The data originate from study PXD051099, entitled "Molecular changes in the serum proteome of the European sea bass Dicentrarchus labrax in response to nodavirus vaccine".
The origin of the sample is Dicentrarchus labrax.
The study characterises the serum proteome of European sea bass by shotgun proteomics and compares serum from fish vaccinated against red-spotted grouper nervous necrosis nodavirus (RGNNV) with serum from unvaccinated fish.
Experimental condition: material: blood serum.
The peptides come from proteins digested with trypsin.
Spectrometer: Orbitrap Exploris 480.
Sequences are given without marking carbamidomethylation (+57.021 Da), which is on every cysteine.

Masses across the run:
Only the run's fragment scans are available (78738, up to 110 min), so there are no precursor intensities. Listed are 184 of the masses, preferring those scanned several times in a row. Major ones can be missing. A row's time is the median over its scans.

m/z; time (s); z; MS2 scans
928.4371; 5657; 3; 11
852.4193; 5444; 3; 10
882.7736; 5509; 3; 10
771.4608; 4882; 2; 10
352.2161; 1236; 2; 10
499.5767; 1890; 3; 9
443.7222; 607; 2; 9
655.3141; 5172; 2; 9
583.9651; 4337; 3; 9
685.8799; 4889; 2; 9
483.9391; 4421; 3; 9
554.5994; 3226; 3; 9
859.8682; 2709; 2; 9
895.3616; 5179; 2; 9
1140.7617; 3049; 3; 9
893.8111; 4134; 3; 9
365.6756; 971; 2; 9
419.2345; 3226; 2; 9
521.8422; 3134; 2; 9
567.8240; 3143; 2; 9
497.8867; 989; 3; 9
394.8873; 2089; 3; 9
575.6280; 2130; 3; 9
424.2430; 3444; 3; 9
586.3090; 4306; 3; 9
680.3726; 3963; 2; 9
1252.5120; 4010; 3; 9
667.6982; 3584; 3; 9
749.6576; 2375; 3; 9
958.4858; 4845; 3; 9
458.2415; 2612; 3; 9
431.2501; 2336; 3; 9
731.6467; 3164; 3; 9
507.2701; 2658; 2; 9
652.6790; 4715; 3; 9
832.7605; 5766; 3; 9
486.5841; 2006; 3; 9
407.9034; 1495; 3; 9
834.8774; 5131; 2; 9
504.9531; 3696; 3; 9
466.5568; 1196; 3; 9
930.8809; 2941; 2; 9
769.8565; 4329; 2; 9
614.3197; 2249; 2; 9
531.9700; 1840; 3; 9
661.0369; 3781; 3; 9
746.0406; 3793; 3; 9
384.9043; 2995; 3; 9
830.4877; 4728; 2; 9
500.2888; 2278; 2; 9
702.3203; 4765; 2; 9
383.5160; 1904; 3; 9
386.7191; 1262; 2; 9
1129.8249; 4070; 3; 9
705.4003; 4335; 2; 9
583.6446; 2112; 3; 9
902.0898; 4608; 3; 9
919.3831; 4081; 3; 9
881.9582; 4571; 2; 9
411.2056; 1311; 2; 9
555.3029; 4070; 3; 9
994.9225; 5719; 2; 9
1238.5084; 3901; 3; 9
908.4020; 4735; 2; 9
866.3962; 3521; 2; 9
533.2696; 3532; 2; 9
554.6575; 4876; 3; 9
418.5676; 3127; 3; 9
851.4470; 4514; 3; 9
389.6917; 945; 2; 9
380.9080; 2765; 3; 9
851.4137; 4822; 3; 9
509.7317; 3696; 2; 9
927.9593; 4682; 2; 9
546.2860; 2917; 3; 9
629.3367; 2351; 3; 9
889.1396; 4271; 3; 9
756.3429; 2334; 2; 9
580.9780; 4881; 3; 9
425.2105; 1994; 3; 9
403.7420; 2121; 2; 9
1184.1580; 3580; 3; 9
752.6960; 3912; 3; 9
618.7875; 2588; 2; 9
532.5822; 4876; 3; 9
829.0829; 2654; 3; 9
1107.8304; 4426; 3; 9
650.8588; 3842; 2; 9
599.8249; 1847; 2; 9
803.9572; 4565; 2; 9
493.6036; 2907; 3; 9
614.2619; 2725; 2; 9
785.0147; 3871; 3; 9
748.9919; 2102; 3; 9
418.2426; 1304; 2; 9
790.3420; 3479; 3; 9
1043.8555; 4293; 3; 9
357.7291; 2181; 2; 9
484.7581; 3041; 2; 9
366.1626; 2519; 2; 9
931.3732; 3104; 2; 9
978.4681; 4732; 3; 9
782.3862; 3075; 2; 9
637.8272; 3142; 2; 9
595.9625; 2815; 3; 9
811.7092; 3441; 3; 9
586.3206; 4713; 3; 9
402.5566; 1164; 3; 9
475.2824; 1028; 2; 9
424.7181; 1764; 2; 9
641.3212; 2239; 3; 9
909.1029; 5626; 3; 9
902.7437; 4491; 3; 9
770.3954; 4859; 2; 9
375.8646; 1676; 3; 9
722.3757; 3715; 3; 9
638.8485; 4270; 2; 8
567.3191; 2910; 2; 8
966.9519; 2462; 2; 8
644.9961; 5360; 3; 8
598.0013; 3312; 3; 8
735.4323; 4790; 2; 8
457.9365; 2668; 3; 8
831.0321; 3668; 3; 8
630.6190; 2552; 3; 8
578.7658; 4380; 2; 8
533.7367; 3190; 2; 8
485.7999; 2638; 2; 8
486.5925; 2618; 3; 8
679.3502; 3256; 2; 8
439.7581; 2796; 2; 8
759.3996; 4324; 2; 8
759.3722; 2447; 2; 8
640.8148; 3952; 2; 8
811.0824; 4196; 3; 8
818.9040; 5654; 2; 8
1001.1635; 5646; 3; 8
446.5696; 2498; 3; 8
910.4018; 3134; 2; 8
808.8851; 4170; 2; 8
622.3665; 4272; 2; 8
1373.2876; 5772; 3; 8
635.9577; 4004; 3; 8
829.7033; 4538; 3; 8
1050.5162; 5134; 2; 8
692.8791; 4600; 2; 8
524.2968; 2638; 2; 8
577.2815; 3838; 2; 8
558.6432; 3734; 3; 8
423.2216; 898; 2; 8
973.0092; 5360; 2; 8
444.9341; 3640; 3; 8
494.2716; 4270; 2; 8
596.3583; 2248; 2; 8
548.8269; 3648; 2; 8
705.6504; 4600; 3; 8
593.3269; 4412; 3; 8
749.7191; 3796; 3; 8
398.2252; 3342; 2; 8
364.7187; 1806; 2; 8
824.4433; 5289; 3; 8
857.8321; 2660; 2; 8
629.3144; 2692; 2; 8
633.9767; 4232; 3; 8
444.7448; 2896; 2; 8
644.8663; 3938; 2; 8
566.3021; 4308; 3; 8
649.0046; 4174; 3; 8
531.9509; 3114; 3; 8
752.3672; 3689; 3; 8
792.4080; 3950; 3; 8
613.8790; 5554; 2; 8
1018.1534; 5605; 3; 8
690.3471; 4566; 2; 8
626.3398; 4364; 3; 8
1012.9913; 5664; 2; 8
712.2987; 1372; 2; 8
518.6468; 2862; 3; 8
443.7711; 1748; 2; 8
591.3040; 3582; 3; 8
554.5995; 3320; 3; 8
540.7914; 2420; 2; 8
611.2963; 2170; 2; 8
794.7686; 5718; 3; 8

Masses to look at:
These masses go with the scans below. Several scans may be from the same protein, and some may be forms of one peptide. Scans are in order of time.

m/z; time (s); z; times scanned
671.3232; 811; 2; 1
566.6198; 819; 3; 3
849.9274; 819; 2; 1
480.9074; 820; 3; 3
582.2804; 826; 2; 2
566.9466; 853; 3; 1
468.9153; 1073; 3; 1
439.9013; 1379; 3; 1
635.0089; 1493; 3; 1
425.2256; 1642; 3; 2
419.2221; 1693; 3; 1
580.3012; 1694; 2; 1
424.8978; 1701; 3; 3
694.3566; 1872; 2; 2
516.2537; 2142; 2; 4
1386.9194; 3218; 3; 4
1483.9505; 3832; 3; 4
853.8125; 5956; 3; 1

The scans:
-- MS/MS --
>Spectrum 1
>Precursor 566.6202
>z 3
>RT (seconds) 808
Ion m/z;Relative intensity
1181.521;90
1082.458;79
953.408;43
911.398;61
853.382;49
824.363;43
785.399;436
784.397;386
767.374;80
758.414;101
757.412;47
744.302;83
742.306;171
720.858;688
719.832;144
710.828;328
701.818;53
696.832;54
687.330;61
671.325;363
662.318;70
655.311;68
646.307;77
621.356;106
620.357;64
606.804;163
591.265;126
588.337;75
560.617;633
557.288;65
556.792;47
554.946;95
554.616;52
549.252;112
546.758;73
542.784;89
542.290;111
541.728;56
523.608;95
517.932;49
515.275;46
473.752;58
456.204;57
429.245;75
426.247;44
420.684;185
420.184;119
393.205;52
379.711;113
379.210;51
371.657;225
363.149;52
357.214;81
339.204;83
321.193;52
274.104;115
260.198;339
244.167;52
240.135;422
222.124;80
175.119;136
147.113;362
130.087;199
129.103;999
Peak annotations: 129.103 (y(1)-H2O); 130.087 (y(1)-NH3); 147.113 (y(1)); 240.135 (b(2)-H2O); 260.198 (y(2)); 339.204 (b(3)-H2O); 357.214 (b(3)); 473.752 (y(8)²⁺); 523.608 (y(13)³⁺); 546.758 (b(9)-H2O²⁺); 560.617 (prec-H2O³⁺); 588.337 (y(5)); 606.804 (y(10)²⁺); 646.307 (b(11)-H2O²⁺); 655.311 (b(11)²⁺); 662.318 (y(11)-H2O²⁺); 671.325 (y(11)²⁺); 710.828 (b(12)-H2O²⁺); 719.832 (b(12)²⁺); 720.858 (y(12)²⁺); 767.374 (b(13)-H2O²⁺)
Call: EKVEEHSRDQAEIK (99%)

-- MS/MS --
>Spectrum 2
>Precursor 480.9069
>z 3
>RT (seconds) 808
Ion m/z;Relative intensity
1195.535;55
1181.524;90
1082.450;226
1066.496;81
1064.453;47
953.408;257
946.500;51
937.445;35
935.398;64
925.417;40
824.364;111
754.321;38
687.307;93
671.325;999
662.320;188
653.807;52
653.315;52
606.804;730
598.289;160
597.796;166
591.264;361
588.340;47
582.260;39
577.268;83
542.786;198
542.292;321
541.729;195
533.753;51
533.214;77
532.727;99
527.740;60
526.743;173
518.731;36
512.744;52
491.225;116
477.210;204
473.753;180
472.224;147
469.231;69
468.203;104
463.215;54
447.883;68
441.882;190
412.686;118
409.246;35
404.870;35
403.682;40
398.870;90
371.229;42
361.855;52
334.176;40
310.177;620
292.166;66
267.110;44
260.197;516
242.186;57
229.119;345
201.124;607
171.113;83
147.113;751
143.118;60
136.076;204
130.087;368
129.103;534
Compared with scan 1, this peptide measures about 257.14 Da lighter. The peaks in common include scan 1's y(1), y(2), y(5), y(8)²⁺, y(10)²⁺ and y(11)²⁺. Moved by the same mass, divided by the ion's charge: scan 1's b(11)²⁺ to 526.743 (b(9)²⁺ here), b(12)²⁺ to 591.264 (b(10)²⁺ here).
Peak annotations: 129.103 (y(1)-H2O); 130.087 (y(1)-NH3); 147.113 (y(1)); 201.124 (a(2)); 229.119 (b(2)); 242.186 (y(2)-H2O); 260.197 (y(2)); 267.110 (int EH); 361.855 (y(9)³⁺); 371.229 (y(3)-H2O); 404.870 (y(10)³⁺); 447.883 (y(11)³⁺); 473.753 (y(8)²⁺); 477.210 (b(4)-H2O); 491.225 (b(8)²⁺); 526.743 (b(9)²⁺); 588.340 (y(5)); 591.264 (b(10)²⁺); 597.796 (y(10)-H2O²⁺); 598.289 (y(10)-NH3²⁺); 606.804 (y(10)²⁺); 662.320 (y(11)-H2O²⁺); 671.325 (y(11)²⁺); 946.500 (y(8)); 1181.524 (b(10))
Call: VEEHSRDQAEIK (99%)

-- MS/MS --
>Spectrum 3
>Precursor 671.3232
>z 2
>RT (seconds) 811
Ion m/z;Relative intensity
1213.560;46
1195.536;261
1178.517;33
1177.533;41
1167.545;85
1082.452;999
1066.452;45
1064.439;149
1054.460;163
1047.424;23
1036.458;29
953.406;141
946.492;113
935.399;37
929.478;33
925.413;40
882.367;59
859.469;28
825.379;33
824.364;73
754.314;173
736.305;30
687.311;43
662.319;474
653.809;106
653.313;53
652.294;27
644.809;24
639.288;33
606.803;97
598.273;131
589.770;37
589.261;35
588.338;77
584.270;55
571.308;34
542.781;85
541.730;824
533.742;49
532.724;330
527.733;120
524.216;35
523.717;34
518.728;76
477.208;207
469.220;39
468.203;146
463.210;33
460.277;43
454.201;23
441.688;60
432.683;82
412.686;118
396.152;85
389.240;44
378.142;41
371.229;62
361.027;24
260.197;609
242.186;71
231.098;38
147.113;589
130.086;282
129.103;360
Against scan 2, the neutral mass is about 99.07 Da lighter. Shared peaks include scan 2's y(1), y(2), y(5), y(8) and y(10)²⁺. Moved by the same mass, divided by the ion's charge: that scan's b(8)²⁺ to 441.688 (b(7)²⁺ here), b(9)²⁺ to 477.208 (b(8)²⁺ here), b(10) to 1082.452 (b(9) here), b(10)²⁺ to 541.730 (b(9)²⁺ here).
Peak annotations: 129.103 (y(1)-H2O); 130.086 (y(1)-NH3); 147.113 (y(1)); 231.098 (a(2)); 242.186 (y(2)-H2O); 260.197 (y(2)); 371.229 (y(3)-H2O); 378.142 (b(3)-H2O); 389.240 (y(3)); 396.152 (b(3)); 432.683 (b(7)-H2O²⁺); 441.688 (b(7)²⁺); 460.277 (y(4)); 468.203 (b(8)-H2O²⁺); 477.208 (b(8)²⁺); 532.724 (b(9)-H2O²⁺); 541.730 (b(9)²⁺); 571.308 (y(5)-NH3); 588.338 (y(5)); 589.261 (b(10)-H2O²⁺); 598.273 (b(10)²⁺); 606.803 (y(10)²⁺); 639.288 (b(5)); 662.319 (prec-H2O²⁺); 736.305 (b(6)-H2O); 754.314 (b(6)); 859.469 (y(7)); 882.367 (b(7)); 925.413 (a(8)); 929.478 (y(8)-NH3); 935.399 (b(8)-H2O); 946.492 (y(8)); 953.406 (b(8)); 1054.460 (a(9)); 1064.439 (b(9)-H2O); 1082.452 (b(9)); 1167.545 (a(10)); 1177.533 (b(10)-H2O); 1178.517 (b(10)-NH3); 1195.536 (b(10))
Call: EEHSRDQAEIK (99%)

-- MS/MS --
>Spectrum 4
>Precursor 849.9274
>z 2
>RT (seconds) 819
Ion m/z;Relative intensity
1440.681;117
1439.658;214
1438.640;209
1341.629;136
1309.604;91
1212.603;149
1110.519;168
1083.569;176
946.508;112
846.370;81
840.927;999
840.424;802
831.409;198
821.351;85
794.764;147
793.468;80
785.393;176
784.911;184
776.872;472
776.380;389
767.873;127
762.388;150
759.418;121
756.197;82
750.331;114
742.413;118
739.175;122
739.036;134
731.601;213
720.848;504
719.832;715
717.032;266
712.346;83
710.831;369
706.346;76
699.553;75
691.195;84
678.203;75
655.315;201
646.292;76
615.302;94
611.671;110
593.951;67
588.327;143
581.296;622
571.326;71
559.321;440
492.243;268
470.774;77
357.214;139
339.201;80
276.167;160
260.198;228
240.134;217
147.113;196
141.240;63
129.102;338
Peak annotations: 129.102 (y(1)-H2O); 147.113 (y(1)); 240.134 (b(2)-H2O); 260.198 (y(2)); 339.201 (b(3)-H2O); 357.214 (b(3)); 588.327 (y(5)); 615.302 (b(5)); 646.292 (b(11)-H2O²⁺); 655.315 (b(11)²⁺); 710.831 (b(12)-H2O²⁺); 712.346 (y(12)-NH3²⁺); 719.832 (b(12)²⁺); 720.848 (y(12)²⁺); 767.873 (b(13)-NH3²⁺); 776.380 (b(13)²⁺); 784.911 (y(13)²⁺); 840.424 (prec-H2O²⁺); 840.927 (prec-NH3²⁺); 946.508 (y(8)); 1083.569 (y(9)); 1110.519 (b(9)); 1212.603 (y(10)); 1309.604 (b(11)); 1341.629 (y(11)); 1438.640 (b(12)); 1440.681 (y(12))
Call: EKVEEHSRDQAEIK at M+1 (99%)

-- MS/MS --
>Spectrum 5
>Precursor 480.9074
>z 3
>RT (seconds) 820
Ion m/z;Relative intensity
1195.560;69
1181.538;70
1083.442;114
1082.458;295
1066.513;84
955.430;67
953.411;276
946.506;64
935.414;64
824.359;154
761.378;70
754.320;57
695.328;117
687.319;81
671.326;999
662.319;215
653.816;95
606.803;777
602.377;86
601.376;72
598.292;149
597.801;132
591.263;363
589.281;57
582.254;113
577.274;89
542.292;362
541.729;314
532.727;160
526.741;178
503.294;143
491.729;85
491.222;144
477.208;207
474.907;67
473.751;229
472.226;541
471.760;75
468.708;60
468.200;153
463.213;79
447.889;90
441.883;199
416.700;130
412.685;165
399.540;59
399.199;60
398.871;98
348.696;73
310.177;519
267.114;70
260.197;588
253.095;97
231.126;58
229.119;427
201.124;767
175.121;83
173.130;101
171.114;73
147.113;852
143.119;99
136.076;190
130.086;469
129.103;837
Same precursor as scan 2 and at about the same time. Shared peaks include scan 2's b(10)²⁺, y(1), y(2), y(8), y(8)²⁺, y(10)²⁺, y(11)²⁺ and y(11)³⁺.
Peak annotations: 129.103 (y(1)-H2O); 130.086 (y(1)-NH3); 147.113 (y(1)); 201.124 (a(2)); 229.119 (b(2)); 260.197 (y(2)); 447.889 (y(11)³⁺); 473.751 (y(8)²⁺); 474.907 (prec-H2O³⁺); 477.208 (b(4)-H2O); 491.222 (b(8)²⁺); 526.741 (b(9)²⁺); 582.254 (b(5)); 591.263 (b(10)²⁺); 597.801 (y(10)-H2O²⁺); 598.292 (y(10)-NH3²⁺); 606.803 (y(10)²⁺); 662.319 (y(11)-H2O²⁺); 671.326 (y(11)²⁺); 946.506 (y(8)); 1195.560 (y(10)-NH3)
Call: VEEHSRDQAEIK (99%)

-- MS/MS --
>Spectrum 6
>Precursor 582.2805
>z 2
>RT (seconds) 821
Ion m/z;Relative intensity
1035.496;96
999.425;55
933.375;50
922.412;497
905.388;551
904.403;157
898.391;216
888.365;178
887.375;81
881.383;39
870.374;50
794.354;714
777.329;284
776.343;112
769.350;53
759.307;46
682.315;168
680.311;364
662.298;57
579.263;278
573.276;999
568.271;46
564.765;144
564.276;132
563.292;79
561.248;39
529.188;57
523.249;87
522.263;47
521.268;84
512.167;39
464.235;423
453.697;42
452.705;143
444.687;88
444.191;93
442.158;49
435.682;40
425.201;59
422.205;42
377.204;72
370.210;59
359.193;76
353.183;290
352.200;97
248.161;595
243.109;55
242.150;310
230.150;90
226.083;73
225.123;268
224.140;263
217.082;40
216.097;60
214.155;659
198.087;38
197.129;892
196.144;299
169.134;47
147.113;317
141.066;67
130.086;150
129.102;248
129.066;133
Peak annotations: 129.102 (y(1)-H2O); 130.086 (y(1)-NH3); 147.113 (y(1)); 198.087 (int NT-H2O); 214.155 (a(2)); 216.097 (int NT); 217.082 (int TD); 224.140 (b(2)-H2O); 225.123 (b(2)-NH3); 230.150 (y(2)-H2O); 242.150 (b(2)); 243.109 (int QN); 248.161 (y(2)); 352.200 (b(3)-H2O); 353.183 (b(3)-NH3); 359.193 (y(3)-H2O); 370.210 (b(3)); 377.204 (y(3)); 452.705 (y(8)-H2O²⁺); 464.235 (y(4)); 561.248 (y(5)-H2O); 568.271 (b(5)-NH3); 573.276 (prec-H2O²⁺); 579.263 (y(5)); 662.298 (y(6)-H2O); 680.311 (y(6)); 682.315 (b(6)-H2O); 769.350 (b(7)-H2O); 776.343 (y(7)-H2O); 777.329 (y(7)-NH3); 794.354 (y(7)); 898.391 (b(8)-H2O); 904.403 (y(8)-H2O); 905.388 (y(8)-NH3); 922.412 (y(8)); 1035.496 (y(9))
Call: QLQNTDSETK (99%)

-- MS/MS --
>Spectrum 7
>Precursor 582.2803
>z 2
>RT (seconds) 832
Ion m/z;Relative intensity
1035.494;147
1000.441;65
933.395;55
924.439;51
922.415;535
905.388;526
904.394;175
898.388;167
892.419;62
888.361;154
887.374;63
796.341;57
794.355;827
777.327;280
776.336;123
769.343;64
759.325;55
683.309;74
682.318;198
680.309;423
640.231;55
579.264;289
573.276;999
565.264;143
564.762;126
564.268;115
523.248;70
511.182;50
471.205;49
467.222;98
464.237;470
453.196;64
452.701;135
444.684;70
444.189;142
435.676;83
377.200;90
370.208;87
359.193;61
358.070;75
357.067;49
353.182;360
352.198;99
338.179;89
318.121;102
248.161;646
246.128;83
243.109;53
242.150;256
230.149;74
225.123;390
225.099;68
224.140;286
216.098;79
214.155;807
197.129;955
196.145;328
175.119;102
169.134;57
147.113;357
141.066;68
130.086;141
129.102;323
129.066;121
Same precursor as scan 6 and at about the same time. Recurring here: scan 6's y(2), y(3), y(4), y(5), y(6), y(7), y(8) and y(9).
Peak annotations: 129.102 (y(1)-H2O); 130.086 (y(1)-NH3); 147.113 (y(1)); 214.155 (a(2)); 216.098 (int NT); 224.140 (b(2)-H2O); 225.123 (b(2)-NH3); 230.149 (y(2)-H2O); 242.150 (b(2)); 243.109 (int QN); 248.161 (y(2)); 352.198 (b(3)-H2O); 353.182 (b(3)-NH3); 359.193 (y(3)-H2O); 370.208 (b(3)); 377.200 (y(3)); 452.701 (y(8)-H2O²⁺); 453.196 (y(8)-NH3²⁺); 464.237 (y(4)); 467.222 (b(4)-NH3); 573.276 (prec-H2O²⁺); 579.264 (y(5)); 680.309 (y(6)); 682.318 (b(6)-H2O); 683.309 (b(6)-NH3); 769.343 (b(7)-H2O); 776.336 (y(7)-H2O); 777.327 (y(7)-NH3); 794.355 (y(7)); 898.388 (b(8)-H2O); 904.394 (y(8)-H2O); 905.388 (y(8)-NH3); 922.415 (y(8)); 1035.494 (y(9))
Call: QLQNTDSETK (99%)

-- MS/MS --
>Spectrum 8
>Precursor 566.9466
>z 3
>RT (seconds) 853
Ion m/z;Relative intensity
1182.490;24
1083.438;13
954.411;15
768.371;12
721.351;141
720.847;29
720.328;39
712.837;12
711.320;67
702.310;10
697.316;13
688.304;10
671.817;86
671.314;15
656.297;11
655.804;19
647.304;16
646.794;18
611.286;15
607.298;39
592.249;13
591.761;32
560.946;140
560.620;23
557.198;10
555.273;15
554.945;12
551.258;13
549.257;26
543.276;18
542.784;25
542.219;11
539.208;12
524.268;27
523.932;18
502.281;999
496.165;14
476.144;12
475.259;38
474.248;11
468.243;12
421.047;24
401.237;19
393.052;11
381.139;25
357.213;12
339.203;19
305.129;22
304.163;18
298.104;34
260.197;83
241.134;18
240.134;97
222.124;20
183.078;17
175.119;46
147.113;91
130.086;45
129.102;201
Against scan 1, the neutral mass is about 0.98 Da heavier. Shared peaks include that scan's b(3), y(1) and y(2). Moved by the same mass, divided by the ion's charge: that scan's b(11)²⁺ to 655.804, b(12)²⁺ to 720.328, y(8)²⁺ to 474.248, y(10)²⁺ to 607.298, y(11)²⁺ to 671.817.
Peak annotations: 129.102 (y(1)-H2O); 130.086 (y(1)-NH3); 147.113 (y(1)); 240.134 (b(2)-H2O); 260.197 (y(2)); 339.203 (b(3)-H2O); 357.213 (b(3)); 468.243 (b(4)-H2O); 474.248 (y(8)²⁺); 523.932 (y(13)³⁺); 524.268 (y(13)³⁺ 13C); 560.946 (prec-H2O³⁺); 607.298 (y(10)²⁺); 611.286 (b(10)-H2O²⁺); 646.794 (b(11)-H2O²⁺); 655.804 (b(11)²⁺); 671.817 (y(11)²⁺); 711.320 (b(12)-H2O²⁺); 712.837 (y(12)-NH3²⁺); 720.328 (b(12)²⁺); 721.351 (y(12)²⁺)
Call: EKVEEHSRDQ[Deamidated]AEIK (90%)

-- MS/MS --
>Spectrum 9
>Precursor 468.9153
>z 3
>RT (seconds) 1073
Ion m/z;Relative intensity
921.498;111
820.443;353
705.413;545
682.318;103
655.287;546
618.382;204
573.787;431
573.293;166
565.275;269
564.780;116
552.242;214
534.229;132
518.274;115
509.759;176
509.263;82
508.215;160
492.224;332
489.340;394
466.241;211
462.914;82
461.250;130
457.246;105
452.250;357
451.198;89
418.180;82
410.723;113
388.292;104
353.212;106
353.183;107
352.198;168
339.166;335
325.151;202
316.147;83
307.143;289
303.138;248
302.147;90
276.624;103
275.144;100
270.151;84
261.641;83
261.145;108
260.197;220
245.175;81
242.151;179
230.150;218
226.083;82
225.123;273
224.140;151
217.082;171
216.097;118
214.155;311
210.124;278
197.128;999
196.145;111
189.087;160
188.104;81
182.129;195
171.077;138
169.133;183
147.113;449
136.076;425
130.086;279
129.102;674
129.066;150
Against scan 6, this peptide measures about 241.18 Da heavier. The peaks in common include that scan's b(2) and y(1). Shifted by that mass: that scan's y(2) to 489.340 (y(4) here), y(3) to 618.382 (y(5) here), y(4) to 705.413 (y(6) here), y(5) to 820.443 (y(7) here), y(6) to 921.498 (y(8) here).
Peak annotations: 129.102 (y(1)-H2O); 130.086 (y(1)-NH3); 147.113 (y(1)); 188.104 (int NT-CO); 189.087 (int TD-CO); 214.155 (a(2)); 216.097 (int NT); 217.082 (int TD); 224.140 (b(2)-H2O); 225.123 (b(2)-NH3); 230.150 (int TK); 242.151 (b(2)); 245.175 (y(4)²⁺); 260.197 (y(2)); 352.198 (b(3)-H2O); 353.183 (b(3)-NH3); 353.212 (y(6)²⁺); 388.292 (y(3)); 410.723 (y(7)²⁺); 452.250 (y(8)-H2O²⁺); 461.250 (y(8)²⁺); 462.914 (prec-H2O³⁺); 466.241 (b(4)-H2O); 489.340 (y(4)); 509.263 (y(9)-H2O²⁺); 509.759 (y(9)-NH3²⁺); 518.274 (y(9)²⁺); 573.293 (y(10)-H2O²⁺); 573.787 (y(10)-NH3²⁺); 618.382 (y(5)); 682.318 (b(6)-H2O); 705.413 (y(6)); 820.443 (y(7)); 921.498 (y(8))
Call: QLQNTDSETKIK (99%)

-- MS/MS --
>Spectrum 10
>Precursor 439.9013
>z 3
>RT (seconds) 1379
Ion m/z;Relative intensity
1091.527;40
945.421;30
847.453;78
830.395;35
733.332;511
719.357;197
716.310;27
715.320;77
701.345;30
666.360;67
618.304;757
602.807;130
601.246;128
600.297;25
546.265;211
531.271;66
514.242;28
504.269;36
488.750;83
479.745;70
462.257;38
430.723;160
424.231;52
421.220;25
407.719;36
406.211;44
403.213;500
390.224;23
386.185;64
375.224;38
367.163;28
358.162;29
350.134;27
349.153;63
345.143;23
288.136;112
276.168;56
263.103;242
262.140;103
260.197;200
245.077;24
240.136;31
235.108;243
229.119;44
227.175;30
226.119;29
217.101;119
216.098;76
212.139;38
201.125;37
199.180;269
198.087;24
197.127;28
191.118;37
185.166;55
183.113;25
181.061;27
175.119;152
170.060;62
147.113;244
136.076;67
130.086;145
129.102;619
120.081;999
Peak annotations: 129.102 (y(1)-H2O); 130.086 (y(1)-NH3); 147.113 (y(1)); 199.180 (a(2)); 227.175 (b(2)); 262.140 (y(2)); 345.143 (int TNE); 358.162 (int IDE); 375.224 (y(3)); 407.719 (b(7)²⁺); 424.231 (y(7)²⁺); 479.745 (y(8)-H2O²⁺); 488.750 (y(8)²⁺); 504.269 (y(4)); 546.265 (y(9)²⁺); 600.297 (y(5)-H2O); 602.807 (y(10)²⁺); 618.304 (y(5)); 701.345 (y(6)-H2O); 719.357 (y(6)); 847.453 (y(7)); 1091.527 (y(9))
Call: IIDEKTNELDK (99%)

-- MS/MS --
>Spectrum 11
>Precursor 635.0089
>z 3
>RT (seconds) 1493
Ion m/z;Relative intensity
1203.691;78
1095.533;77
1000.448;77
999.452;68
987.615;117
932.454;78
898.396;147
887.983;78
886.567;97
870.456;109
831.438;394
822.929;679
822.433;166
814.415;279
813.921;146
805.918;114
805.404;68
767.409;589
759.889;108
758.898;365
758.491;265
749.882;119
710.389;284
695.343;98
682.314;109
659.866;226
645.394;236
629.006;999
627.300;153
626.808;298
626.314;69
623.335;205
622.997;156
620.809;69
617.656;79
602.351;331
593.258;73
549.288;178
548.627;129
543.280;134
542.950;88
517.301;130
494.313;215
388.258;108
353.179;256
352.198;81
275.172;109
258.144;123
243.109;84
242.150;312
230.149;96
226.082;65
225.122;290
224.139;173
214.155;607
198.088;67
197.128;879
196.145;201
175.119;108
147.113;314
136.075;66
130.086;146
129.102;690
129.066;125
Relative to scan 9, this peptide measures about 498.28 Da heavier. Recurring here: that scan's b(2) and y(1). Moved by the same mass, divided by the ion's charge: that scan's y(3) to 886.567 (y(7) here), y(4) to 987.615 (y(8) here), y(4)²⁺ to 494.313 (y(8)²⁺ here), y(6) to 1203.691 (y(10) here), y(6)²⁺ to 602.351 (y(10)²⁺ here).
Peak annotations: 129.102 (y(1)-H2O); 130.086 (y(1)-NH3); 147.113 (y(1)); 214.155 (a(2)); 224.139 (b(2)-H2O); 225.122 (b(2)-NH3); 230.149 (int TK); 242.150 (b(2)); 243.109 (int QN); 258.144 (y(2)-NH3); 275.172 (y(2)); 352.198 (b(3)-H2O); 353.179 (b(3)-NH3); 388.258 (y(3)); 494.313 (y(8)²⁺); 517.301 (y(4)); 602.351 (y(10)²⁺); 620.809 (b(11)-H2O²⁺); 629.006 (prec-H2O³⁺); 645.394 (y(5)); 659.866 (y(11)²⁺); 682.314 (b(6)-H2O); 710.389 (y(12)²⁺); 749.882 (b(13)-NH3²⁺); 758.898 (y(13)-NH3²⁺); 767.409 (y(13)²⁺); 805.918 (b(14)-H2O²⁺); 822.433 (y(14)-H2O²⁺); 822.929 (y(14)-NH3²⁺); 831.438 (y(14)²⁺); 886.567 (y(7)); 887.983 (y(15)²⁺); 898.396 (b(8)-H2O); 987.615 (y(8)); 1203.691 (y(10))
Call: QLQNTDSETKIKELQK (99%)

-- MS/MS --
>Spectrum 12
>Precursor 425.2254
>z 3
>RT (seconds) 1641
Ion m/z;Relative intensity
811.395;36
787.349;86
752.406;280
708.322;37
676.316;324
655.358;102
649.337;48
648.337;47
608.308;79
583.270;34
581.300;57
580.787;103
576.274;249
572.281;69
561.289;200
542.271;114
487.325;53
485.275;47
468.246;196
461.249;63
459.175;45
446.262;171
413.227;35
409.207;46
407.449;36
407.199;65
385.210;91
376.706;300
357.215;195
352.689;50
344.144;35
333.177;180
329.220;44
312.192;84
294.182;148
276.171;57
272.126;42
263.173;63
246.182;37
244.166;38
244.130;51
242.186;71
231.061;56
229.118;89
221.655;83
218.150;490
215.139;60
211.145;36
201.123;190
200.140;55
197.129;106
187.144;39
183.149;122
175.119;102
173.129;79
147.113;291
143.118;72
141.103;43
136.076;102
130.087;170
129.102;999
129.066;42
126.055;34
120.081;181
Peak annotations: 129.102 (y(1)-H2O); 130.087 (y(1)-NH3); 147.113 (y(1)); 200.140 (y(2)-H2O); 201.123 (y(2)-NH3); 218.150 (y(2)); 242.186 (b(2)); 329.220 (a(3)); 333.177 (y(3)); 344.144 (int N[Deamidated]DL); 357.215 (b(3)); 446.262 (y(4)); 459.175 (int N[Deamidated]DLD); 485.275 (int KDLQ); 561.289 (y(5)); 572.281 (y(10)-NH3²⁺); 676.316 (y(6)); 787.349 (y(7)-NH3)
Call: LKDLQN[Deamidated]DLDAK (98%)

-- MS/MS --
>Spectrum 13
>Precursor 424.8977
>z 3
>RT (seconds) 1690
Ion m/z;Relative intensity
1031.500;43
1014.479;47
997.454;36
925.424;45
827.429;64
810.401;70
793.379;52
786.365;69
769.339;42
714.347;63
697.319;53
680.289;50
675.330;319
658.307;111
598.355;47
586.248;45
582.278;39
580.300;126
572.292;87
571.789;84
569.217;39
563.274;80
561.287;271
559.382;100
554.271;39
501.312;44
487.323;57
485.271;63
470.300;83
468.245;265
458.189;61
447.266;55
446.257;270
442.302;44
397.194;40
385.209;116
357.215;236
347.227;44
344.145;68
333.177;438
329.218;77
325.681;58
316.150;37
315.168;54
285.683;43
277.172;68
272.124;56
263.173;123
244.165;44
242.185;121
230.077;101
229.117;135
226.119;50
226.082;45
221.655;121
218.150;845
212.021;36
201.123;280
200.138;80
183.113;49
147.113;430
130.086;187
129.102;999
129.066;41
Compared with scan 12, this peptide measures about 0.98 Da lighter. Shared peaks include that scan's b(2), b(3), y(1), y(2), y(3), y(4) and y(5). Shifted by that mass: that scan's y(6) to 675.330.
Peak annotations: 129.102 (y(1)-H2O); 130.086 (y(1)-NH3); 147.113 (y(1)); 200.138 (y(2)-H2O); 201.123 (y(2)-NH3); 218.150 (y(2)); 229.117 (int DL); 230.077 (int ND); 242.185 (b(2)); 315.168 (y(3)-H2O); 316.150 (y(3)-NH3); 329.218 (a(3)); 333.177 (y(3)); 344.145 (int DLD); 357.215 (b(3)); 442.302 (a(4)); 446.257 (y(4)); 458.189 (int NDLD); 470.300 (b(4)); 485.271 (int KDLQ); 561.287 (y(5)); 571.789 (y(10)-NH3²⁺); 572.292 (y(10)-NH3²⁺ 13C); 580.300 (y(10)²⁺); 598.355 (b(5)); 658.307 (y(6)-NH3); 675.330 (y(6)); 786.365 (y(7)-NH3); 810.401 (b(7)-NH3); 827.429 (b(7)); 1014.479 (y(9)-NH3); 1031.500 (y(9))
Call: LKDLQNDLDAK (99%)

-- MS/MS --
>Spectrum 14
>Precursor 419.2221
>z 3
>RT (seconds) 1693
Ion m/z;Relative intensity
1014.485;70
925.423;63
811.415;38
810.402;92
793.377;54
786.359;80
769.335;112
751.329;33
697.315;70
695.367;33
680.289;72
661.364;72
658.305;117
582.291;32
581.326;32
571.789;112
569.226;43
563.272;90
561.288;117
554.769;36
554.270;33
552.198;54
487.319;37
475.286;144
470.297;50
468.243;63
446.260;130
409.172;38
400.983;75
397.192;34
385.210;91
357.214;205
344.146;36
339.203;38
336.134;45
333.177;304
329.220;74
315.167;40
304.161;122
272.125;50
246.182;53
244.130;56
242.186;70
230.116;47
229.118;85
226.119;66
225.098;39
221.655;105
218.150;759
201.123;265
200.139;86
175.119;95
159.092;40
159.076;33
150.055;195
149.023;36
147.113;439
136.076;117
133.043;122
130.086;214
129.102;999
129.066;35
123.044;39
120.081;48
Peak annotations: 129.102 (y(1)-H2O); 130.086 (y(1)-NH3); 147.113 (y(1)); 200.139 (y(2)-H2O); 201.123 (y(2)-NH3); 218.150 (y(2)); 229.118 (int DL); 242.186 (b(2)); 244.130 (int KD); 315.167 (y(3)-H2O); 329.220 (a(3)); 333.177 (y(3)); 339.203 (b(3)-H2O); 344.146 (int DLD); 357.214 (b(3)); 397.192 (b(7)-NH3²⁺); 446.260 (y(4)); 470.297 (b(4)); 561.288 (y(5)); 563.272 (y(10)-NH3²⁺); 571.789 (y(10)²⁺); 581.326 (b(5)-NH3); 658.305 (y(6)); 695.367 (b(6)); 769.335 (y(7)-NH3); 786.359 (y(7)); 793.377 (b(7)-NH3); 810.402 (b(7))
Call: LKDLQN[Ammonia-loss]DLDAK (50%) / LKDLQ[Ammonia-loss]NDLDAK (25%)

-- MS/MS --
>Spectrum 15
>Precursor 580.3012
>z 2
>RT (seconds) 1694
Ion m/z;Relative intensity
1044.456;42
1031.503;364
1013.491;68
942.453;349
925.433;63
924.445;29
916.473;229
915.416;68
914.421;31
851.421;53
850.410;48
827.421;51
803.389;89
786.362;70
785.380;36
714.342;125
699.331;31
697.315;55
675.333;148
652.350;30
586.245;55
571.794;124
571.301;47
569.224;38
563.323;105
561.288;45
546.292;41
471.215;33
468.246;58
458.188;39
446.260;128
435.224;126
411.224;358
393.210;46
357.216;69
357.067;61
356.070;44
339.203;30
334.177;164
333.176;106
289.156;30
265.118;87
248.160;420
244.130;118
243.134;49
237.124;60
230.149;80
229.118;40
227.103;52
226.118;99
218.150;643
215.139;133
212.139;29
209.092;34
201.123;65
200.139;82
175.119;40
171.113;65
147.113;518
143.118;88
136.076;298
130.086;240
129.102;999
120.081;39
Against scan 13, the neutral mass is about 113.08 Da lighter. The peaks in common include scan 13's y(1), y(2), y(3), y(4), y(5), y(6) and y(9). Moved by the same mass: scan 13's b(3) to 244.130 (b(2) here), b(4) to 357.216 (b(3) here), b(7) to 714.342 (b(6) here).
Peak annotations: 129.102 (y(1)-H2O); 130.086 (y(1)-NH3); 147.113 (y(1)); 200.139 (y(2)-H2O); 201.123 (y(2)-NH3); 218.150 (y(2)); 226.118 (b(2)-H2O); 227.103 (b(2)-NH3); 229.118 (int DL); 244.130 (b(2)); 333.176 (y(3)); 339.203 (b(3)-H2O); 357.216 (b(3)); 446.260 (y(4)); 458.188 (int NDLD); 468.246 (b(4)-NH3); 561.288 (y(5)); 571.301 (prec-H2O²⁺); 571.794 (prec-NH3²⁺); 675.333 (y(6)); 697.315 (b(6)-NH3); 714.342 (b(6)); 785.380 (y(7)-H2O); 786.362 (y(7)-NH3); 803.389 (y(7)); 827.421 (b(7)); 916.473 (y(8)); 924.445 (b(8)-H2O); 925.433 (b(8)-NH3); 942.453 (b(8)); 1013.491 (b(9)); 1031.503 (y(9))
Call: KDLQNDLDAK (99%)

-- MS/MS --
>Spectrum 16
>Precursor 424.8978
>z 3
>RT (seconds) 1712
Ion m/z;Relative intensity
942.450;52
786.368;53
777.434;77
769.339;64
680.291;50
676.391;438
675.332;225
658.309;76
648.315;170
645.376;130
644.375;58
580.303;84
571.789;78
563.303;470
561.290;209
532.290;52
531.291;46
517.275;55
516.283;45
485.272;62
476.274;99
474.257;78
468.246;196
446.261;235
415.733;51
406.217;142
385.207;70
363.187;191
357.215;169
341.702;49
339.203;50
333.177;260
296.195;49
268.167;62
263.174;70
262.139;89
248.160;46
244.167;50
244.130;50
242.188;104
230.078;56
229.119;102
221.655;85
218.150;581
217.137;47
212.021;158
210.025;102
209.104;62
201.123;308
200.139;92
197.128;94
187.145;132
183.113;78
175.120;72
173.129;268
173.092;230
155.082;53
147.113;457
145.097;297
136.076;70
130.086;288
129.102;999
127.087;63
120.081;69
The same precursor as scan 13 and at about the same time. Recurring here: that scan's b(3), y(1), y(2), y(3), y(4), y(5), y(6) and y(10)²⁺.
Peak annotations: 129.102 (y(1)-H2O); 130.086 (y(1)-NH3); 147.113 (y(1)); 200.139 (y(2)-H2O); 201.123 (y(2)-NH3); 218.150 (y(2)); 242.188 (b(2)); 333.177 (y(3)); 339.203 (b(3)-H2O); 357.215 (b(3)); 446.261 (y(4)); 485.272 (int KDLQ); 561.290 (y(5)); 571.789 (y(10)-NH3²⁺); 580.303 (y(10)²⁺); 658.309 (y(6)-NH3); 675.332 (y(6)); 786.368 (y(7)-NH3)
Call: LKDLQNDLDAK (99%)

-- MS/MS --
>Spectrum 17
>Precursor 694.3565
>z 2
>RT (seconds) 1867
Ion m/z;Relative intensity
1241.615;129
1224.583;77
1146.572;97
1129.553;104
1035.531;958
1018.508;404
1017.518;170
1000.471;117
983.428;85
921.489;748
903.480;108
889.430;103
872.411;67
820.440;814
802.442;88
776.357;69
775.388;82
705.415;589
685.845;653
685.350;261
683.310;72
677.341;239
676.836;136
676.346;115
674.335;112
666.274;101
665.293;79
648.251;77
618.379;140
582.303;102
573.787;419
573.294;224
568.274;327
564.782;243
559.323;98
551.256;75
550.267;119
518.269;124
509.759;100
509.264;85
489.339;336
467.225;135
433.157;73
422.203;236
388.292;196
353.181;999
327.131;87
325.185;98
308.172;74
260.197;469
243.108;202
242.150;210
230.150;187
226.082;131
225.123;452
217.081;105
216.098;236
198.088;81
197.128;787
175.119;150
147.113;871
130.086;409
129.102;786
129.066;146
Relative to scan 9, the neutral mass is about 17.03 Da lighter. Shared peaks include that scan's y(2), y(3), y(4), y(5), y(6), y(7), y(8) and y(9)²⁺. Moved by the same mass: that scan's b(2) to 225.123.
Peak annotations: 129.102 (y(1)-H2O); 130.086 (y(1)-NH3); 147.113 (y(1)); 197.128 (a(2)); 198.088 (int NT-H2O); 216.098 (int NT); 217.081 (int TD); 225.123 (b(2)); 230.150 (int TK); 242.150 (int LQ); 243.108 (int QN); 260.197 (y(2)); 325.185 (a(3)); 353.181 (b(3)); 388.292 (y(3)); 433.157 (int TDSE); 467.225 (b(4)); 489.339 (y(4)); 509.264 (y(9)-H2O²⁺); 509.759 (y(9)-NH3²⁺); 518.269 (y(9)²⁺); 550.267 (b(5)-H2O); 568.274 (b(5)); 573.294 (y(10)-H2O²⁺); 573.787 (y(10)-NH3²⁺); 582.303 (y(10)²⁺); 618.379 (y(5)); 665.293 (b(6)-H2O); 666.274 (b(6)-NH3); 685.350 (prec-H2O²⁺); 685.845 (prec-NH3²⁺); 705.415 (y(6)); 820.440 (y(7)); 903.480 (y(8)-H2O); 921.489 (y(8)); 1017.518 (y(9)-H2O); 1018.508 (y(9)-NH3); 1035.531 (y(9)); 1146.572 (y(10)-NH3); 1224.583 (b(11)-NH3)
Call: [Gln->pyro-Glu]-QLQNTDSETKIK (99%)

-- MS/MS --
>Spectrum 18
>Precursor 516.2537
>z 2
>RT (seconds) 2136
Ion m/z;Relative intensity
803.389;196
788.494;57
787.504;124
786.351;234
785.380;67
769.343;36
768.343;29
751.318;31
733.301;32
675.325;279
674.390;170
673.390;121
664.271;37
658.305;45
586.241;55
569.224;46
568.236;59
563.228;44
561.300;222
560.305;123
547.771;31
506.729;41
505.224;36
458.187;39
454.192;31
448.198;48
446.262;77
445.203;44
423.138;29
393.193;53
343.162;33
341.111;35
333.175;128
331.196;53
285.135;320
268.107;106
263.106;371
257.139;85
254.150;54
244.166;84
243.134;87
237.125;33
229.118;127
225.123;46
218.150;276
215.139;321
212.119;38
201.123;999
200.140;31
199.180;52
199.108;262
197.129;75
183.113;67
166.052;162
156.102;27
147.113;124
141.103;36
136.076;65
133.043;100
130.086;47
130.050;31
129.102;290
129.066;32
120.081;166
Relative to scan 15, this peptide measures about 128.10 Da lighter. The peaks in common include scan 15's y(1), y(2), y(3), y(4), y(6) and y(7). Shifted by that mass: that scan's b(3) to 229.118 (b(2) here), b(6) to 586.241 (b(5) here).
Peak annotations: 129.102 (y(1)-H2O); 130.086 (y(1)-NH3); 147.113 (y(1)); 200.140 (y(2)-H2O); 201.123 (a(2)); 218.150 (y(2)); 229.118 (b(2)); 333.175 (y(3)); 343.162 (int NDL); 393.193 (y(7)-H2O²⁺); 446.262 (y(4)); 454.192 (b(4)-NH3); 458.187 (int NDLD); 568.236 (b(5)-H2O); 569.224 (b(5)-NH3); 586.241 (b(5)); 658.305 (y(6)-NH3); 675.325 (y(6)); 785.380 (y(7)-H2O); 786.351 (y(7)-NH3); 803.389 (y(7))
Call: DLQNDLDAK (99%)

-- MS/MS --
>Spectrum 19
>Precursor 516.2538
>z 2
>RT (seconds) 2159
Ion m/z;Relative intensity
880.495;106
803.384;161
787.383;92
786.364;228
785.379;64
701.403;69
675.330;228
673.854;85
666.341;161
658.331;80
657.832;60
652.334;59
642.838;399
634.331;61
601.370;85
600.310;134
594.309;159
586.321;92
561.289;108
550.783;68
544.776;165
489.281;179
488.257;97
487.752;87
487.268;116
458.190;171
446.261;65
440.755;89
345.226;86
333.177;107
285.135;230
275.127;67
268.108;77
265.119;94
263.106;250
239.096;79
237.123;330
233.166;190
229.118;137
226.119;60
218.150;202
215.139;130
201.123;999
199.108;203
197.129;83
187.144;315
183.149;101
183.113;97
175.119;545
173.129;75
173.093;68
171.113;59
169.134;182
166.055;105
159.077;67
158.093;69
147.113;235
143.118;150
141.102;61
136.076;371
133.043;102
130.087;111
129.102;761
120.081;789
Same precursor as scan 18 and at about the same time. Shared peaks include scan 18's b(2), y(1), y(2), y(3), y(4), y(6) and y(7).
Peak annotations: 129.102 (y(1)-H2O); 130.087 (y(1)-NH3); 147.113 (y(1)); 201.123 (a(2)); 218.150 (y(2)); 229.118 (b(2)); 333.177 (y(3)); 446.261 (y(4)); 458.190 (int NDLD); 561.289 (y(5)); 675.330 (y(6)); 785.379 (y(7)-H2O); 786.364 (y(7)-NH3); 803.384 (y(7))
Call: DLQNDLDAK (99%)

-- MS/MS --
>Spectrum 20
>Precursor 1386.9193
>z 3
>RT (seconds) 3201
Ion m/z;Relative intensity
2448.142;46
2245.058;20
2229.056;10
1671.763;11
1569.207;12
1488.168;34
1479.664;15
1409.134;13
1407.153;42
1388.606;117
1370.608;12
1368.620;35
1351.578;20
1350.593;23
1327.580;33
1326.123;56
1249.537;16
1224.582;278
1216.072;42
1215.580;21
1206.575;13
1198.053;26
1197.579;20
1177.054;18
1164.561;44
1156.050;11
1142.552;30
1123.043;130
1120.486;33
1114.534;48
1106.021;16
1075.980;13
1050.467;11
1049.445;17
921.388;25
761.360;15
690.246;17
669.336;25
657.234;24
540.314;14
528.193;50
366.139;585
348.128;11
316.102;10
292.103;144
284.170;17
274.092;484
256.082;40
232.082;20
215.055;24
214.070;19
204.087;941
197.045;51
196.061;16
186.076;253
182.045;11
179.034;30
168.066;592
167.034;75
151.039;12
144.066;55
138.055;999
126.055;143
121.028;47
Peak annotations: 138.055 (ox HexNAc fragment); 144.066 (ox HexNAc fragment); 168.066 (ox HexNAc-2H2O); 186.076 (ox HexNAc-H2O); 204.087 (ox HexNAc); 274.092 (ox NeuAc-H2O); 284.170 (y(2)); 292.103 (ox NeuAc); 366.139 (ox HexHexNAc); 528.193 (ox Hex2HexNAc); 540.314 (b(5)); 657.234 (ox HexHexNAcNeuAc); 761.360 (y(6)); 921.388 (y(7)); 1049.445 (y(8)); 1120.486 (y(9)); 1123.043 (Y0²⁺); 1224.582 (Y1²⁺); 1249.537 (y(10)); 1326.123 (Y2²⁺); 1350.593 (y(11)); 1407.153 (Y3²⁺); 1488.168 (Y4²⁺); 1569.207 (Y5²⁺); 2245.058 (Y0); 2448.142 (Y1)
Call: ALLNQLN[Glycan:HexNAc4Hex5NeuAc1]QTEAQCSNFEHK (90%)

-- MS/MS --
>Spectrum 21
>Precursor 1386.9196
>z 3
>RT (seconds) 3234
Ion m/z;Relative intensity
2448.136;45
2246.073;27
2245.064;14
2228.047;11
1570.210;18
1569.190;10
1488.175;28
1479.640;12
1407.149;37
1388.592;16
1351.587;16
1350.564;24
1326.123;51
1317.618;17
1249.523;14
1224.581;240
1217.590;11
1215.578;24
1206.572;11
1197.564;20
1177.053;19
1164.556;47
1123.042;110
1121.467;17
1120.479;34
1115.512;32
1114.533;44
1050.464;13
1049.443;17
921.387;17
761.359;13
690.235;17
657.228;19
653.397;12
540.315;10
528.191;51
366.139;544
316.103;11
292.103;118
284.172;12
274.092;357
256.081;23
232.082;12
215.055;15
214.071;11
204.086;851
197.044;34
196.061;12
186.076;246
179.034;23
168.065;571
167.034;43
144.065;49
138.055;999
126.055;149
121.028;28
Peak annotations: 138.055 (ox HexNAc fragment); 144.065 (ox HexNAc fragment); 168.065 (ox HexNAc-2H2O); 186.076 (ox HexNAc-H2O); 204.086 (ox HexNAc); 274.092 (ox NeuAc-H2O); 284.172 (y(2)); 292.103 (ox NeuAc); 366.139 (ox HexHexNAc); 528.191 (ox Hex2HexNAc); 540.315 (b(5)); 653.397 (b(6)); 657.228 (ox HexHexNAcNeuAc); 761.359 (y(6)); 921.387 (y(7)); 1049.443 (y(8)); 1120.479 (y(9)); 1123.042 (Y0²⁺); 1224.581 (Y1²⁺); 1249.523 (y(10)); 1326.123 (Y2²⁺); 1350.564 (y(11)); 1407.149 (Y3²⁺); 1488.175 (Y4²⁺); 1569.190 (Y5²⁺); 2245.064 (Y0); 2246.073 (Y0 13C); 2448.136 (Y1)
Call: ALLNQLN[Glycan:HexNAc4Hex5NeuAc1]QTEAQCSNFEHK (90%)

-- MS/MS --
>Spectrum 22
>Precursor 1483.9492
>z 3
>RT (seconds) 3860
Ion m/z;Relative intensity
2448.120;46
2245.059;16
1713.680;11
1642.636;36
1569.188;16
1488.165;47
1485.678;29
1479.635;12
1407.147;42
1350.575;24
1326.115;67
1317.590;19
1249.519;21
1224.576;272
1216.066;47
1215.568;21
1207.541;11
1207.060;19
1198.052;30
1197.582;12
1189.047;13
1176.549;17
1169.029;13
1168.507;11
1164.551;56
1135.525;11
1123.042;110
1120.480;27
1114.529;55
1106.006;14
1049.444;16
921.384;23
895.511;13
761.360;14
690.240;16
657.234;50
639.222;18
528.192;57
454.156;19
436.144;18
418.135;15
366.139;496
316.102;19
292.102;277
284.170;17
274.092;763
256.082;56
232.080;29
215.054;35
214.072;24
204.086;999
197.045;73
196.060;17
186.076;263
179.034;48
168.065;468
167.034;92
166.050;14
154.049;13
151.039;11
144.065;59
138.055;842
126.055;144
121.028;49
Peak annotations: 138.055 (ox HexNAc fragment); 144.065 (ox HexNAc fragment); 168.065 (ox HexNAc-2H2O); 186.076 (ox HexNAc-H2O); 204.086 (ox HexNAc); 274.092 (ox NeuAc-H2O); 284.170 (y(2)); 292.102 (ox NeuAc); 366.139 (ox HexHexNAc); 528.192 (ox Hex2HexNAc); 657.234 (ox HexHexNAcNeuAc); 761.360 (y(6)); 921.384 (y(7)); 1049.444 (y(8)); 1120.480 (y(9)); 1123.042 (Y0²⁺); 1224.576 (Y1²⁺); 1249.519 (y(10)); 1326.115 (Y2²⁺); 1350.575 (y(11)); 1407.147 (Y3²⁺); 1488.165 (Y4²⁺); 1569.188 (Y5²⁺); 2245.059 (Y0); 2448.120 (Y1)
Call: ALLNQLN[Glycan:HexNAc4Hex5NeuAc2]QTEAQCSNFEHK (90%)

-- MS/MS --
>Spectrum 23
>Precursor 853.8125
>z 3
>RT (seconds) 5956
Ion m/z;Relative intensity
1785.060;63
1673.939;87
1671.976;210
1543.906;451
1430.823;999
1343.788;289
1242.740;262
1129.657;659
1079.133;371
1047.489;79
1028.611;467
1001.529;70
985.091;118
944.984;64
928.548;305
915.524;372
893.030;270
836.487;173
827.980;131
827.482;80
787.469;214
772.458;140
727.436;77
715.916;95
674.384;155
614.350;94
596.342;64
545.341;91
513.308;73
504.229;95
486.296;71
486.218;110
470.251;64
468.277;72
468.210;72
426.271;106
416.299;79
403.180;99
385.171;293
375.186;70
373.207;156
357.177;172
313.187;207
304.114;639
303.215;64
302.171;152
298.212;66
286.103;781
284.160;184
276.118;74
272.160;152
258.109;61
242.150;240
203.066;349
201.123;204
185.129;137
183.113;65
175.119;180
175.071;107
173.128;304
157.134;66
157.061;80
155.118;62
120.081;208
Peak annotations: 157.134 (int LA-CO); 173.128 (int TV-CO); 175.071 (a(2)); 175.119 (y(1)); 183.113 (int TV-H2O); 185.129 (int LA); 201.123 (int TV); 203.066 (b(2)); 242.150 (int LQ); 272.160 (int SLA); 276.118 (a(3)); 284.160 (int TVT-H2O); 286.103 (b(3)-H2O); 298.212 (int LAL); 302.171 (int TVT); 303.215 (y(2)); 304.114 (b(3)); 313.187 (int ALQ); 373.207 (int TSLA); 375.186 (a(4)); 385.171 (b(4)-H2O); 403.180 (b(4)); 416.299 (y(3)); 426.271 (int LALQ); 486.218 (b(5)-H2O); 504.229 (b(5)); 545.341 (y(4)); 674.384 (y(5)); 715.916 (y(12)²⁺); 772.458 (y(13)²⁺); 787.469 (y(6)); 827.482 (y(14)-H2O²⁺); 827.980 (y(14)-NH3²⁺); 836.487 (y(14)²⁺); 893.030 (y(15)²⁺); 915.524 (y(7)); 928.548 (y(16)²⁺); 985.091 (y(17)²⁺); 1028.611 (y(8)); 1079.133 (y(19)²⁺); 1129.657 (y(9)); 1242.740 (y(10)); 1343.788 (y(11)); 1430.823 (y(12)); 1543.906 (y(13)); 1671.976 (y(14)); 1785.060 (y(15))
Call: SDTVTSLALQISTLTLQLEELKR (99%)

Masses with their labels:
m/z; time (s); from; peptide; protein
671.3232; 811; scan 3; EEHSRDQAEIK; si:ch211-14a17.10
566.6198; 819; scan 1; EKVEEHSRDQAEIK; si:ch211-14a17.10
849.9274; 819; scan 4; EKVEEHSRDQAEIK at M+1; si:ch211-14a17.10
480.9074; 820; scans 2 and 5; VEEHSRDQAEIK; si:ch211-14a17.10
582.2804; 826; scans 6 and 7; QLQNTDSETK; si:ch211-14a17.10
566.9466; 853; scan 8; EKVEEHSRDQ[Deamidated]AEIK; si:ch211-14a17.10
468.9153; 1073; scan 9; QLQNTDSETKIK; si:ch211-14a17.10
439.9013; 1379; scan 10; IIDEKTNELDK; si:ch211-14a17.10
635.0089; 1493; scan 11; QLQNTDSETKIKELQK; si:ch211-14a17.10
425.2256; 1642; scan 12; LKDLQN[Deamidated]DLDAK; si:ch211-14a17.10
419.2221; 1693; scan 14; LKDLQN[Ammonia-loss]DLDAK (only a guess); si:ch211-14a17.10, if the peptide is right
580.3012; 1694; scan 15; KDLQNDLDAK; si:ch211-14a17.10
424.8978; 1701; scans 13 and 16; LKDLQNDLDAK; si:ch211-14a17.10
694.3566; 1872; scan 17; [Gln->pyro-Glu]-QLQNTDSETKIK; si:ch211-14a17.10
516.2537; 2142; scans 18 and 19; DLQNDLDAK; si:ch211-14a17.10
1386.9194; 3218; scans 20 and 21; ALLNQLN[Glycan:HexNAc4Hex5NeuAc1]QTEAQCSNFEHK; si:ch211-14a17.10
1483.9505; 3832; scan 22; ALLNQLN[Glycan:HexNAc4Hex5NeuAc2]QTEAQCSNFEHK; si:ch211-14a17.10
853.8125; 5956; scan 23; SDTVTSLALQISTLTLQLEELKR; si:ch211-14a17.10

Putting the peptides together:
- Scans 1, 2, 3, 4, 5, 6, 7, 8, 9, 10, 11, 12, 13, 15, 16, 17, 18, 19, 20, 21, 22 and 23: 12 peptides of B30.2/SPRY domain-containing protein (si:ch211-14a17.10, A0A8P4GA14). These scans cover residues 963-1006 and 1014-1063 of its 1580 residues. Scan 14 may belong here too.